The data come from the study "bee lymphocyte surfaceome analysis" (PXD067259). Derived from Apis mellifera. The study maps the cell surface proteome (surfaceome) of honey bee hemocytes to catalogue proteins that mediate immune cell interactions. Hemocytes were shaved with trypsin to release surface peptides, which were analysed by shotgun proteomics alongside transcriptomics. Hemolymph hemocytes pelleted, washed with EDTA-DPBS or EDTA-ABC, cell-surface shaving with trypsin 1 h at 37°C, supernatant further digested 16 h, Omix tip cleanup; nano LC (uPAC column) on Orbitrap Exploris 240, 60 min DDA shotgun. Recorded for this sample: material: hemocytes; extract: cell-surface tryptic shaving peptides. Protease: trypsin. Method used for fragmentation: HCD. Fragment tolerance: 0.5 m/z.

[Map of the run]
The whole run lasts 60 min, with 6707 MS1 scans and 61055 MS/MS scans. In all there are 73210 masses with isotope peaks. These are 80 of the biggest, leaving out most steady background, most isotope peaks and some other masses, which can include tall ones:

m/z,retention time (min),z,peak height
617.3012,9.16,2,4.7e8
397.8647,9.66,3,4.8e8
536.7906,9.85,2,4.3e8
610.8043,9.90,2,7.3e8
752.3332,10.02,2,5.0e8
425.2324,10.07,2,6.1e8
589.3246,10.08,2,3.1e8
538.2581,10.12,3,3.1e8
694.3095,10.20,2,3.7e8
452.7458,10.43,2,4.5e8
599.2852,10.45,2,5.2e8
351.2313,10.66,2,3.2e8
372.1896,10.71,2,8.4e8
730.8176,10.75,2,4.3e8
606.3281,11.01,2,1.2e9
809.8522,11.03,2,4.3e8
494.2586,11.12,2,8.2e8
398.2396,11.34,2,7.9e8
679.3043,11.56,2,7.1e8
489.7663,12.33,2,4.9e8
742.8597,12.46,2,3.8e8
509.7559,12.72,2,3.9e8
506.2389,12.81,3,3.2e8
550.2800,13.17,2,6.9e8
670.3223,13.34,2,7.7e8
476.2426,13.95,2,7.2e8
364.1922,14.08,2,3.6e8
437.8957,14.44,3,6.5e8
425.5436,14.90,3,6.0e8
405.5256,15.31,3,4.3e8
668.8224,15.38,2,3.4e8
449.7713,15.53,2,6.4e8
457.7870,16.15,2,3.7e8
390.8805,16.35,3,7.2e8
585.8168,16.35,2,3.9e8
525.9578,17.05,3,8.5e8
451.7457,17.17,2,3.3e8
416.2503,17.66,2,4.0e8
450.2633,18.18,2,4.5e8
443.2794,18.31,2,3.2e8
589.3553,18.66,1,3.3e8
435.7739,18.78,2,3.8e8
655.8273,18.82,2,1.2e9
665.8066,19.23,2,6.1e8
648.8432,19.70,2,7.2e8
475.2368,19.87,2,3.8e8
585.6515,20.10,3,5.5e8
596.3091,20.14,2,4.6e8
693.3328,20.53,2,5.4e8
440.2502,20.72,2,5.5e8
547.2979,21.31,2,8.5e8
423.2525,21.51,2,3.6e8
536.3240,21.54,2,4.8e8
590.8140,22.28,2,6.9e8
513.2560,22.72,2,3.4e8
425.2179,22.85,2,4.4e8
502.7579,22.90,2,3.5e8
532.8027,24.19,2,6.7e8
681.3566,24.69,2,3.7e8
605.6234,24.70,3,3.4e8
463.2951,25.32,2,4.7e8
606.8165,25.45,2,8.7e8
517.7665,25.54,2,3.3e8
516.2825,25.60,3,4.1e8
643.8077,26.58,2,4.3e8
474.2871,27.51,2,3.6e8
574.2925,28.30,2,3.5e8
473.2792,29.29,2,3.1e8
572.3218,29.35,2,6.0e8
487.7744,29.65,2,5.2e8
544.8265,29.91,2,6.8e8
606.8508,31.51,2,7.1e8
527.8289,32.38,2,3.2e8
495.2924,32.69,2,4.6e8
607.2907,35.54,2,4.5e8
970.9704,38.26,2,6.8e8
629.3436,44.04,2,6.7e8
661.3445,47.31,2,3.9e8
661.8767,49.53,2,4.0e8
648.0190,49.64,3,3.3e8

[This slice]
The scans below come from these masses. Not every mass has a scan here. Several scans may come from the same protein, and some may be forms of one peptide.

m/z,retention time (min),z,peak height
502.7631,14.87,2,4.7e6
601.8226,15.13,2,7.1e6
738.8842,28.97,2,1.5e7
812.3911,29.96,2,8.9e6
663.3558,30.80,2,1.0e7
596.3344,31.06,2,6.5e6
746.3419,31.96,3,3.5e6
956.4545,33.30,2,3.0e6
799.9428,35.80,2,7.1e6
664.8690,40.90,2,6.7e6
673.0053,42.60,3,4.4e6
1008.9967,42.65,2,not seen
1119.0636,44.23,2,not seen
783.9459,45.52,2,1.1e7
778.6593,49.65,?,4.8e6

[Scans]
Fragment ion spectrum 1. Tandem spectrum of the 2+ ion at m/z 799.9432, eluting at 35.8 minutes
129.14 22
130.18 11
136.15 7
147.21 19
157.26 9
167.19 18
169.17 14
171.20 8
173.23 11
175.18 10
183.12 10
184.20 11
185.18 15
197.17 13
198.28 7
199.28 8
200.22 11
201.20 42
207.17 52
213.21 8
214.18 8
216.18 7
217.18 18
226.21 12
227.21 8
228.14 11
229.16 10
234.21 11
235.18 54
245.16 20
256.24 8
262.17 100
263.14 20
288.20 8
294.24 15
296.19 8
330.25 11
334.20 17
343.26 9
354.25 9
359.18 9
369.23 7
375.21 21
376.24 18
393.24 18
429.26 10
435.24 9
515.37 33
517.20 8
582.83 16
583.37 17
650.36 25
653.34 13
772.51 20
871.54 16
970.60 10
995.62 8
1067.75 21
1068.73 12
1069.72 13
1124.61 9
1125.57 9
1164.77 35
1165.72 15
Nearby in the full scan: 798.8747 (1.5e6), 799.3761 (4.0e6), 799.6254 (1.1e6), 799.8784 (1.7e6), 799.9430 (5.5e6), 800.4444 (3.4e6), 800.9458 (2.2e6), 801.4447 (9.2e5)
Peptide candidates:
  SFVTPPVVGAEPASIK (very strong)
Fragment annotation: 235.18: b2, 207.17: a2, 1164.77: y12, 515.37: y5, 129.14: y1-H2O, 1067.75: y11, 772.51: y8, 147.21: y1, 217.18: b2-H2O, 334.20: b3, 871.54: y9, 1165.72: y12 isotope, 1068.73: y11 isotope, 330.25: y3-NH3, 970.60: y10, 435.24: b4

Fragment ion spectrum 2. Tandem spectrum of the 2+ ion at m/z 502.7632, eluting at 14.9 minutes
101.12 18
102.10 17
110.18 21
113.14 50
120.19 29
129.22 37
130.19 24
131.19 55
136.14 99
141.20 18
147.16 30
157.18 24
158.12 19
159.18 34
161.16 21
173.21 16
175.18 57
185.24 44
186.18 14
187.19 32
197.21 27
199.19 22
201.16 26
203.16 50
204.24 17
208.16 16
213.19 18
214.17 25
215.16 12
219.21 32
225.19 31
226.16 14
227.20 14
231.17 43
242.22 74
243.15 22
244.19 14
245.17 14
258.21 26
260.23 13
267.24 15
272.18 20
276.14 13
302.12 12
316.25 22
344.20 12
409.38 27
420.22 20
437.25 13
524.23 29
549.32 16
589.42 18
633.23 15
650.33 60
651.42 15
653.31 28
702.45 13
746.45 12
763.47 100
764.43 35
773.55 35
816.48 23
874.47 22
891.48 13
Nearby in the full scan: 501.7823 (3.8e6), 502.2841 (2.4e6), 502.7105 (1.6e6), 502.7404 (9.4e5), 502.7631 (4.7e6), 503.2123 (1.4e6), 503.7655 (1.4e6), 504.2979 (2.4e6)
Peptide candidates:
  IQITEMNR (very strong)
Fragment annotation: 763.47: y6, 242.22: b2, 650.33: y5, 175.18: y1, 764.43: y6 isotope, 225.19: b2-NH3, 214.17: a2, 157.18: y1-H2O, 874.47: y7-NH3, 420.22: y3, 272.18: y2-NH3, 549.32: y4, 651.42: y5 isotope, 891.48: y7, 746.45: y6-NH3

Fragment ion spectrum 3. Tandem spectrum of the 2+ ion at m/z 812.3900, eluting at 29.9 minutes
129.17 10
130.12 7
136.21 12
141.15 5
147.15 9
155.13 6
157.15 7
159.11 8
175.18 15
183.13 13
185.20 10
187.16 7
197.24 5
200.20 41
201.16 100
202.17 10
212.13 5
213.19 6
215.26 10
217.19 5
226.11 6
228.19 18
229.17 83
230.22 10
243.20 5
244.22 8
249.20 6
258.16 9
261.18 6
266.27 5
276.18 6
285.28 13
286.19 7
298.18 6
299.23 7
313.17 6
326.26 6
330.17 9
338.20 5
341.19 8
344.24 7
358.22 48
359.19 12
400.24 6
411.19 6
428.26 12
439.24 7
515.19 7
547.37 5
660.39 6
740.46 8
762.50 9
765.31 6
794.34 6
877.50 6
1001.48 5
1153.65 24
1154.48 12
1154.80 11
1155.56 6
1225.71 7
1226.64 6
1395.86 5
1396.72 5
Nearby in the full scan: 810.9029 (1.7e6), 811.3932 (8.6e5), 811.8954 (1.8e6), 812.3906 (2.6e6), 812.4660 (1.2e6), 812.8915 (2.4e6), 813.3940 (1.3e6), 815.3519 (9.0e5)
Peptide candidates:
  DLEIPSNESSYIEK (strong)
Fragment annotation: 201.16: a2, 229.17: b2, 358.22: b3, 1153.65: y10, 359.19: b3 isotope, 1154.48: y10 isotope, 428.26: y7^2, 136.21: imm(Y), 129.17: y1-H2O, 330.17: a3, 147.15: y1, 258.16: y2-H2O, 276.18: y2, 1396.72: y12 isotope, 1395.86: y12

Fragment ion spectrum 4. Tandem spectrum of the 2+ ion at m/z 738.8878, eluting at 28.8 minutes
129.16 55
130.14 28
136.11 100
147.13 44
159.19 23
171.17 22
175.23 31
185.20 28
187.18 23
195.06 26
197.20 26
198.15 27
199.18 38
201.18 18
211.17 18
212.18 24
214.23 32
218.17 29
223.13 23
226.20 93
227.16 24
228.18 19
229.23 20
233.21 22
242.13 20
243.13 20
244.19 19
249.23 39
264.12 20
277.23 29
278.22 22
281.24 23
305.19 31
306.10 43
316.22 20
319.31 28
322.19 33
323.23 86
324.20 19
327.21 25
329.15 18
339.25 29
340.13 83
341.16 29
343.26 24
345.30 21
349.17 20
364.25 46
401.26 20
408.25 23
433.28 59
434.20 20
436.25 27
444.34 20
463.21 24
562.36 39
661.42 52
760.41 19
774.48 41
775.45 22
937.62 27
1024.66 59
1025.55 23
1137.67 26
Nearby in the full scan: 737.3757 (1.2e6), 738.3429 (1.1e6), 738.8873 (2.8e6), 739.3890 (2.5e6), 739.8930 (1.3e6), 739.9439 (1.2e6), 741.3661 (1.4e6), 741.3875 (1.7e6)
Peptide candidates:
  NPQISYLVENTAK (very strong)
Fragment annotation: 136.11: imm(Y), 323.23: b3-NH3, 340.13: b3, 433.28: y4, 1024.66: y9, 129.16: y1-H2O, 661.42: y6, 147.13: y1, 774.48: y7, 562.36: y5, 322.19: b3-H2O, 218.17: y2, 319.31: y3, 436.25: b4-NH3, 937.62: y8, 195.06: b2-NH3, 1137.67: y10, 212.18: b2, 1025.55: y9 isotope, 775.45: y7 isotope, 434.20: y4 isotope, 201.18: y2-NH3

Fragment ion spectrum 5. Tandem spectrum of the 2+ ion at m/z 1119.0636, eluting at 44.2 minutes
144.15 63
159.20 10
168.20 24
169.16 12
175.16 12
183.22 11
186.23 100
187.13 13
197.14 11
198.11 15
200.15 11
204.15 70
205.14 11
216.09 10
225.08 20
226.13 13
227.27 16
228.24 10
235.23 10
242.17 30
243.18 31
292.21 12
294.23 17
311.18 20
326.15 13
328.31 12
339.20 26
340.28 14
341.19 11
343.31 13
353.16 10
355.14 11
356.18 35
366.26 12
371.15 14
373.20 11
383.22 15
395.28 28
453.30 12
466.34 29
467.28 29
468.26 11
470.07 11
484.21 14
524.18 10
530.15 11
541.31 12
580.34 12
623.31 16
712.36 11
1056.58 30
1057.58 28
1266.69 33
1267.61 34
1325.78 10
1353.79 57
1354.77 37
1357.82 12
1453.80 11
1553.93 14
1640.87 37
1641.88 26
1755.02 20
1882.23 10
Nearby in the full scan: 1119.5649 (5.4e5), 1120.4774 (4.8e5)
Peptide candidates:
  QNIQISTVSPIGWTTSEYGR (very strong)
Fragment annotation: 1353.79: y12, 1354.77: y12 isotope, 1640.87: y15, 356.18: b3, 1266.69: y11, 243.18: b2, 1056.58: y9, 467.28: b4-NH3, 466.34: b4-H2O, 395.28: y3, 1641.88: y15 isotope, 339.20: b3-NH3, 225.08: b2-H2O, 484.21: b4, 1553.93: y14, 328.31: a3, 580.34: b5-NH3, 175.16: y1, 712.36: y6, 468.26: b4-NH3 isotope, 524.18: y4, 159.20: imm(W)

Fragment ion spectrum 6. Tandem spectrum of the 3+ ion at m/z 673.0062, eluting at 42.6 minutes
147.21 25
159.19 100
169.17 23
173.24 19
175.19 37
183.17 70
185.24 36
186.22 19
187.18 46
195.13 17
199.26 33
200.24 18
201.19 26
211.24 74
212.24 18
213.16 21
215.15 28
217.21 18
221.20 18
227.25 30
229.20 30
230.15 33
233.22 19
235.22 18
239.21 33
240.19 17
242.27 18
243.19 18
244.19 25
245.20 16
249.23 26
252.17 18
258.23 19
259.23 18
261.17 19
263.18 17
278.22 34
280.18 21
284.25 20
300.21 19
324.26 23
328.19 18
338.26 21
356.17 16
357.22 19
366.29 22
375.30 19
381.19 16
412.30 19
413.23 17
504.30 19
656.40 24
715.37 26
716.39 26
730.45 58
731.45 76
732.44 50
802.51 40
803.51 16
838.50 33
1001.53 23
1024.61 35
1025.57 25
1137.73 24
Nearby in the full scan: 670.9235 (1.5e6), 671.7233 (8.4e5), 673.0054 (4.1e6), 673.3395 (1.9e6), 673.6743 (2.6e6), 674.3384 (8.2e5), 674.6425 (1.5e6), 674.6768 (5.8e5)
Peptide candidates:
  THVTEFWTTLAPEEVTR (very strong)
Fragment annotation: 159.19: imm(W), 211.24: a2, 730.45: y6, 175.19: y1, 239.21: b2, 715.37: b6, 338.26: b3, 504.30: y4, 375.30: y3, 258.23: y2-H2O, 221.20: b2-H2O

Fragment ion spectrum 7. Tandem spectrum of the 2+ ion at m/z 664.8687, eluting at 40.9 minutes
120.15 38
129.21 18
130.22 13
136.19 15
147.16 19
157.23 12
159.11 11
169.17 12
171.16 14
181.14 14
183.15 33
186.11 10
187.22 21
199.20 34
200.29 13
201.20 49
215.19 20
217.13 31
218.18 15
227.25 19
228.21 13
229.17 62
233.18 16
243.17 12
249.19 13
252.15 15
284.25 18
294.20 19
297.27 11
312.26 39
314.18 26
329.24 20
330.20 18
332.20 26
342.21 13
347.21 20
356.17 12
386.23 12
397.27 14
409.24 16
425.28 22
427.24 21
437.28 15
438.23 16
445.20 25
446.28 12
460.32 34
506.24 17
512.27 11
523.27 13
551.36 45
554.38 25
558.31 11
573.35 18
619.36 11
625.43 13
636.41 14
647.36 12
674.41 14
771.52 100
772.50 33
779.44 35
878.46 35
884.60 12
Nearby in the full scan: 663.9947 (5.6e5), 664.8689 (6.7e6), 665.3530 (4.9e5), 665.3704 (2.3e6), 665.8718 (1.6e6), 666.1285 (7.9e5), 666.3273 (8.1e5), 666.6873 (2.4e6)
Peptide candidates:
  LDTDLPTLLEAK (very strong)
Fragment annotation: 771.52: y7, 229.17: b2, 201.20: a2, 312.26: b3-H2O, 460.32: y4, 772.50: y7 isotope, 445.20: b4, 427.24: b4-H2O, 347.21: y3, 147.16: y1, 573.35: y5, 218.18: y2, 674.41: y6, 386.23: y7^2, 884.60: y8, 558.31: b5

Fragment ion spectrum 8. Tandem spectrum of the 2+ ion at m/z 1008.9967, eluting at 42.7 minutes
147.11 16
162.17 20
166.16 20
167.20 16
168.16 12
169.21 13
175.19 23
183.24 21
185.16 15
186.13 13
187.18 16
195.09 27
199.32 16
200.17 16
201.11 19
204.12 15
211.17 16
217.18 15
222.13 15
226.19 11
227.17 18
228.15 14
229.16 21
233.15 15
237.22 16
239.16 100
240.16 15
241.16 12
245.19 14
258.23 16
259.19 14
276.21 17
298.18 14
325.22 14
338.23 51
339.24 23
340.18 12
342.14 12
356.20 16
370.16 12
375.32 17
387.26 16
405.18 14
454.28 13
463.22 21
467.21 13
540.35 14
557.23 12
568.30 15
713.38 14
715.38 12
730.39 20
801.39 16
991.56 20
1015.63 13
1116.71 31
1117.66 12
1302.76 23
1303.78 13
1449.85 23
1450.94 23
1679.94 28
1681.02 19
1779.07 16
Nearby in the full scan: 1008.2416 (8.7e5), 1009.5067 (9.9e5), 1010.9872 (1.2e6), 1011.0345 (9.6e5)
The same neutral mass as scan 6, in a different charge state and at about the same time. Shared peaks include that scan's b2, b3, b6, y1, y3 and y6.
Peptide candidates:
  THVTEFWTTLAPEEVTR (strong)
Fragment annotation: 239.16: b2, 338.23: b3, 1116.71: y10, 1679.94: y14, 175.19: y1, 1449.85: y12, 1302.76: y11, 1450.94: y12 isotope, 730.39: y6, 1681.02: y14 isotope, 375.32: y3, 276.21: y2, 801.39: y7, 258.23: y2-H2O, 211.17: a2, 1779.07: y15, 568.30: b5, 713.38: y6-NH3, 540.35: a5, 1303.78: y11 isotope, 1015.63: y9, 715.38: b6, 1117.66: y10 isotope

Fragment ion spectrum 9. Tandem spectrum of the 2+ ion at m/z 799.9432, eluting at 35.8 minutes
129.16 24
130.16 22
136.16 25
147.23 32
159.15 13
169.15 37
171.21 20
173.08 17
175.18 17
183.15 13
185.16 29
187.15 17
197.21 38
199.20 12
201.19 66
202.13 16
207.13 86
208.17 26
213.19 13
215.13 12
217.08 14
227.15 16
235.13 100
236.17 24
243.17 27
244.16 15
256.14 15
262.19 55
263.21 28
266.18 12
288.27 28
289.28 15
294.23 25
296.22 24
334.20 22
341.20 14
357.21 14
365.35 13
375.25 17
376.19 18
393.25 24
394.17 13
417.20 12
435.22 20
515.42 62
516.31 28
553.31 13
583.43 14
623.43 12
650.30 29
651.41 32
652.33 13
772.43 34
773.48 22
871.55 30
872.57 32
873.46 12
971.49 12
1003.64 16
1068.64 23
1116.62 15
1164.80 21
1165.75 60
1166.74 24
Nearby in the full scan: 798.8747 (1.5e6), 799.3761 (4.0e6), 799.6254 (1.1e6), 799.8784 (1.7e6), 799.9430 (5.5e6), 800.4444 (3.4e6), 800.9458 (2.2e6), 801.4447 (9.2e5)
The same precursor as scan 1 and at about the same time. Shared peaks include that scan's b2, b3, b4, y1, y5, y8, y9 and y12.
Peptide candidates:
  SFVTPPVVGAEPASIK (strong)
Fragment annotation: 235.13: b2, 207.13: a2, 515.42: y5, 772.43: y8, 147.23: y1, 871.55: y9, 516.31: y5 isotope, 243.17: y2-NH3, 129.16: y1-H2O, 334.20: b3, 773.48: y8 isotope, 1164.80: y12, 435.22: b4, 217.08: b2-H2O, 417.20: b4-H2O

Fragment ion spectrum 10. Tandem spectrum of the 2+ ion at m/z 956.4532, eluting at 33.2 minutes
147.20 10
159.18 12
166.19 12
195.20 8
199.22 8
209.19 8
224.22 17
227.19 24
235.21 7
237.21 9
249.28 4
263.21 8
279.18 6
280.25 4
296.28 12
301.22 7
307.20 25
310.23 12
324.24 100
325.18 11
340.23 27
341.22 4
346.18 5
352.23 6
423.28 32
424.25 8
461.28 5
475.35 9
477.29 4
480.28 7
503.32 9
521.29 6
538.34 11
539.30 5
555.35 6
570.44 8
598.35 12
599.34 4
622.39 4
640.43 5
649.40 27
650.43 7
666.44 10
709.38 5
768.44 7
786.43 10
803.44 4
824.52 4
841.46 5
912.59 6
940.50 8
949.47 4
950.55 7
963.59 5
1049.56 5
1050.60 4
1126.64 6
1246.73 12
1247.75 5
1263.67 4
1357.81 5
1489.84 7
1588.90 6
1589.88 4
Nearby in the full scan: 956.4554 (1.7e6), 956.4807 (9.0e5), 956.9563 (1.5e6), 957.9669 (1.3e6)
Peptide candidates: not identified

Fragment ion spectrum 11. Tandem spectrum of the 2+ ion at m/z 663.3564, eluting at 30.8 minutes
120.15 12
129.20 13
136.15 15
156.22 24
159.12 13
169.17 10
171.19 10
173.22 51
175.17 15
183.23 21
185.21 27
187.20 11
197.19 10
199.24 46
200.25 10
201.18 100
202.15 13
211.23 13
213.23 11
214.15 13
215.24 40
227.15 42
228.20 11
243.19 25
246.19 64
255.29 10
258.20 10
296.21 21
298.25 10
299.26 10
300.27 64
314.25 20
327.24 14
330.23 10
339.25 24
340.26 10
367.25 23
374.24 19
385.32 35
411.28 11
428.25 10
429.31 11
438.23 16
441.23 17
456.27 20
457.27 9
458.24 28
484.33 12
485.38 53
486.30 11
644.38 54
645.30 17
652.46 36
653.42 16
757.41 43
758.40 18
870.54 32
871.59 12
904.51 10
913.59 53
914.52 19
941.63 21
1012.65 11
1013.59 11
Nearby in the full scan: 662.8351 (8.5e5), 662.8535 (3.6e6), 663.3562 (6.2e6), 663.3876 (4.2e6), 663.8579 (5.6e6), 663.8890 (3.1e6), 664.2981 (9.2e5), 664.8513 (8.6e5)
Peptide candidates:
  ELAAAILGEPDAR (very strong)
Fragment annotation: 246.19: y2, 644.38: y6, 757.41: y7, 215.24: a2, 385.32: b4, 870.54: y8, 458.24: y4, 243.19: b2, 367.25: b4-H2O, 941.63: y9, 296.21: b3-H2O, 456.27: b5, 314.25: b3, 758.40: y7 isotope, 441.23: y4-NH3, 645.30: y6 isotope, 438.23: b5-H2O, 175.17: y1, 871.59: y8 isotope, 1012.65: y10, 428.25: a5

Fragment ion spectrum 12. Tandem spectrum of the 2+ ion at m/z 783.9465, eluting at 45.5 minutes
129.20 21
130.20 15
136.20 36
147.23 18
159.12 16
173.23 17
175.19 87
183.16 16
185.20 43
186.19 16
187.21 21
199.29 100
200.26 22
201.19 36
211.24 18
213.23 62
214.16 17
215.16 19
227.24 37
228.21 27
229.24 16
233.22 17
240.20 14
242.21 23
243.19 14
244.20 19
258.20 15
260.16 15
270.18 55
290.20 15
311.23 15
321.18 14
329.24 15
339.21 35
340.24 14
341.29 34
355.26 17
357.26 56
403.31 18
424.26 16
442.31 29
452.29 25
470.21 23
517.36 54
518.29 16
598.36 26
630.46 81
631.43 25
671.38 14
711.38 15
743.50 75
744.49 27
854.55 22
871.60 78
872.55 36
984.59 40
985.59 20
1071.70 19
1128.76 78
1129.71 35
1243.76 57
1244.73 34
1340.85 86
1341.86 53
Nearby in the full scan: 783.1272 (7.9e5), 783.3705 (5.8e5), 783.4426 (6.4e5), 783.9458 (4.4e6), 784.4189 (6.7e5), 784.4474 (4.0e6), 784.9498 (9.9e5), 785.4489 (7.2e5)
Peptide candidates:
  ILPDGSLQIINLDR (very strong)
Fragment annotation: 199.29: a2, 175.19: y1, 1340.85: y12, 630.46: y5, 871.60: y7, 1128.76: y10, 743.50: y6, 1243.76: y11, 517.36: y4, 1341.86: y12 isotope, 984.59: y8, 227.24: b2, 872.55: y7 isotope, 1129.71: y10 isotope, 1244.73: y11 isotope, 744.49: y6 isotope, 631.43: y5 isotope, 854.55: y7-NH3, 985.59: y8 isotope, 1071.70: y9, 403.31: y3, 518.29: y4 isotope, 290.20: y2

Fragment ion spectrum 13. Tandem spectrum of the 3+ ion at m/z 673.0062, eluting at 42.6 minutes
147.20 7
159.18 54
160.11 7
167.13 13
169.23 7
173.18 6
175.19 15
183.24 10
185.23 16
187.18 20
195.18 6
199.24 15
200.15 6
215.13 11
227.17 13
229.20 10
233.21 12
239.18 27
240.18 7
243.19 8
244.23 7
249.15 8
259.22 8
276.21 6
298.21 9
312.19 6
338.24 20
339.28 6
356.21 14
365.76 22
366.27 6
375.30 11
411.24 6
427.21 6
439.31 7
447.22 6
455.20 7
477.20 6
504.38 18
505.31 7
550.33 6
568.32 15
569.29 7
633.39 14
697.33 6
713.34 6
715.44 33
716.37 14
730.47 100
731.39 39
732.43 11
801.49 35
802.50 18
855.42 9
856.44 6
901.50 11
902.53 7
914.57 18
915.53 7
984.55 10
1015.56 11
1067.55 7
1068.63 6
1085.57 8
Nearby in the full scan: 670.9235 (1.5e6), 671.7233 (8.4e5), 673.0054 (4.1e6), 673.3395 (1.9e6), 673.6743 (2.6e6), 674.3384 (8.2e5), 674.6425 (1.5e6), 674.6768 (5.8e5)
The same precursor as scan 6 and at about the same time. Shared peaks include that scan's b2, b3, b6, y1, y3, y4 and y6.
Peptide candidates:
  THVTEFWTTLAPEEVTR (very strong)
Fragment annotation: 730.47: y6, 159.18: imm(W), 731.39: y6 isotope, 801.49: y7, 715.44: b6, 239.18: b2, 365.76: y6^2, 338.24: b3, 504.38: y4, 802.50: y7 isotope, 914.57: y8, 175.19: y1, 568.32: b5, 633.39: y5, 716.37: b6 isotope, 901.50: b7, 1015.56: y9, 375.30: y3, 984.55: b8-H2O, 259.22: y2-NH3, 1085.57: b9-H2O, 505.31: y4 isotope, 902.53: b7 isotope, 569.29: b5 isotope, 915.53: y8 isotope, 439.31: b4, 713.34: y6-NH3, 276.21: y2, 697.33: b6-H2O

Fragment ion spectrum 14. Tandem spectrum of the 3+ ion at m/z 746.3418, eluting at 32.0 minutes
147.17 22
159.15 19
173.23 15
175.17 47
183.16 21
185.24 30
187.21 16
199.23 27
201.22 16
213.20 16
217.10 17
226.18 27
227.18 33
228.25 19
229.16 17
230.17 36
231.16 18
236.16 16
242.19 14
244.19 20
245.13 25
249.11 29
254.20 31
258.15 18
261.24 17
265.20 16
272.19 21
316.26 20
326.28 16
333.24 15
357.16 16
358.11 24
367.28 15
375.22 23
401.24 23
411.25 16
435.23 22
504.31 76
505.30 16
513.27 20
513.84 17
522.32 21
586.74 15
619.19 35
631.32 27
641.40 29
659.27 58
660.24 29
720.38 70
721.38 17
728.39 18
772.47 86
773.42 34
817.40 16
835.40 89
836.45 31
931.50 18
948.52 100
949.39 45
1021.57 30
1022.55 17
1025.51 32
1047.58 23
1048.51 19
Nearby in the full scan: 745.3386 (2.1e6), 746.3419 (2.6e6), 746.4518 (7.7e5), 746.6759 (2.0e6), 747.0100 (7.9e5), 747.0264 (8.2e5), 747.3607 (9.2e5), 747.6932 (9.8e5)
Peptide candidates:
  (pyro)-QHGESHLPSSFVLDTDEAER (very strong)
Fragment annotation: 948.52: y8, 835.40: y7, 772.47: b7, 504.31: y4, 720.38: y6, 659.27: b6, 175.17: y1, 949.39: y8 isotope, 619.19: y5, 773.42: b7 isotope, 1025.51: b10-H2O, 836.45: y7 isotope, 249.11: b2, 660.24: b6 isotope, 641.40: y11^2, 631.32: a6, 375.22: y3, 1047.58: y9, 435.23: b4, 522.32: b5 or b10^2, 513.27: b10-H2O^2, 1048.51: y9 isotope, 931.50: y8-NH3, 721.38: y6 isotope, 505.30: y4 isotope, 817.40: y7-H2O

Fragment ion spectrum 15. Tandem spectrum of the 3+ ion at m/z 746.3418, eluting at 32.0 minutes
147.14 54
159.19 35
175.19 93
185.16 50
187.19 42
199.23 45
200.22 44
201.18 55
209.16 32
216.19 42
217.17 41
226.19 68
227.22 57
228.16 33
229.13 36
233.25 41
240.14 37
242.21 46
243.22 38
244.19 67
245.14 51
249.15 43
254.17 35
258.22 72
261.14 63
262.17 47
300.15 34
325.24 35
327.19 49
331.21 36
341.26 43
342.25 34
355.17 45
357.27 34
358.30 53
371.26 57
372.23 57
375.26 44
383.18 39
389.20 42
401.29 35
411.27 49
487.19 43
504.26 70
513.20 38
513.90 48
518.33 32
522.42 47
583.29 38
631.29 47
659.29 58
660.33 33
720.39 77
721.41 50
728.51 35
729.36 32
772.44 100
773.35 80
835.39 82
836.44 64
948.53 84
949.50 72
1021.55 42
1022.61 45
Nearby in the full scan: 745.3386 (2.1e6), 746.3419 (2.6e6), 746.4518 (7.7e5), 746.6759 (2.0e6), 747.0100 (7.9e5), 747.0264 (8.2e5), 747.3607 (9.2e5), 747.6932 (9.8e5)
Same precursor as scan 14 and at about the same time. The peaks in common include scan 14's b6, b7, y1, y3, y4, y6, y7 and y8.
Peptide candidates:
  (pyro)-QHGESHLPSSFVLDTDEAER (very strong)
Fragment annotation: 772.44: b7, 175.19: y1, 948.53: y8, 835.39: y7, 720.39: y6, 504.26: y4, 659.29: b6, 522.42: b10^2, 375.26: y3, 249.15: b2, 660.33: b6 isotope

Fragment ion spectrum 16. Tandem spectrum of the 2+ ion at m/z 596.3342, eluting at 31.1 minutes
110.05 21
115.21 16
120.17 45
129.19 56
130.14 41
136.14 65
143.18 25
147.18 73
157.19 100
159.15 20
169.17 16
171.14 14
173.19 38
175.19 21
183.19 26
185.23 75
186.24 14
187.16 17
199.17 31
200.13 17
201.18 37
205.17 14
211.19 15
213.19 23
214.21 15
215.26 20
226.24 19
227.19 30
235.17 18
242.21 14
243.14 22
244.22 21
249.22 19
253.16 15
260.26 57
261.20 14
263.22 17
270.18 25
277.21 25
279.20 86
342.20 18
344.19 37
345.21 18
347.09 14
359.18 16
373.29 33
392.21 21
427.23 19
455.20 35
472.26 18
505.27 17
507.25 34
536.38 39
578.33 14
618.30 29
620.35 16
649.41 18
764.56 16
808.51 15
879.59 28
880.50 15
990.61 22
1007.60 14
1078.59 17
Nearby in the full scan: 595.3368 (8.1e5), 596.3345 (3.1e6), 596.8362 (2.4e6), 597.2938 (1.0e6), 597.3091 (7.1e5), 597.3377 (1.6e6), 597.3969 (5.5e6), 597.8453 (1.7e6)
Peptide candidates:
  LAQDDLYIIK (very strong)
Fragment annotation: 157.19: a2, 185.23: b2, 147.18: y1, 136.14: imm(Y), 260.26: y2, 129.19: y1-H2O, 536.38: y4, 373.29: y3, 879.59: y7, 990.61: y8-NH3, 649.41: y5, 1078.59: y9, 764.56: y6, 880.50: y7 isotope, 1007.60: y8, 242.21: y2-H2O

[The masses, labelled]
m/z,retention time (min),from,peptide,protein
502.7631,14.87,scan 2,IQITEMNR,Papilin isoform X2 (A0A7M7GU10)
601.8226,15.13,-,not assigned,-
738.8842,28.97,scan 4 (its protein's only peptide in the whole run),NPQISYLVENTAK,Small ribosomal subunit protein uS2m (A0A7M7TF97) (rests on one peptide)
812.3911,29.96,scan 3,DLEIPSNESSYIEK,Large ribosomal subunit protein uL4m (A0A7M7FZF5)
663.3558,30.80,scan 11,ELAAAILGEPDAR,Papilin isoform X2 (A0A7M7GU10)
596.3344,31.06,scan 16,LAQDDLYIIK,Large ribosomal subunit protein uL4m (A0A7M7FZF5)
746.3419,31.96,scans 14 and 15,(pyro)-QHGESHLPSSFVLDTDEAER,Papilin isoform X2 (A0A7M7GU10)
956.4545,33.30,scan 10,not assigned,-
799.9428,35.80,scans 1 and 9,SFVTPPVVGAEPASIK,Papilin isoform X2 (A0A7M7GU10)
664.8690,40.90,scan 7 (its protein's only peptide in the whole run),LDTDLPTLLEAK,sphingolipid 4-desaturase (A0A7M7MVB0) (rests on one peptide)
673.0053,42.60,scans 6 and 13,THVTEFWTTLAPEEVTR,Papilin isoform X2 (A0A7M7GU10)
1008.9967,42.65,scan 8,THVTEFWTTLAPEEVTR,Papilin isoform X2 (A0A7M7GU10)
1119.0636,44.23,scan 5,QNIQISTVSPIGWTTSEYGR,Papilin isoform X2 (A0A7M7GU10)
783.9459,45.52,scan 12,ILPDGSLQIINLDR,Papilin isoform X2 (A0A7M7GU10)
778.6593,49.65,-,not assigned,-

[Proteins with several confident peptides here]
- Scans 1, 2, 5, 6, 8, 9, 11, 12, 13, 14 and 15: 7 peptides of Papilin isoform X2 (LOC413021, A0A7M7GU10). These scans cover residues 41-60, 1197-1213, 2446-2461, 2508-2521, 2552-2564, 2698-2717 and 2769-2776 of its 2877 residues.
- Scans 3 and 16: 2 peptides of Large ribosomal subunit protein uL4m (725062, A0A7M7FZF5). These scans cover residues 170-193 of its 280 residues.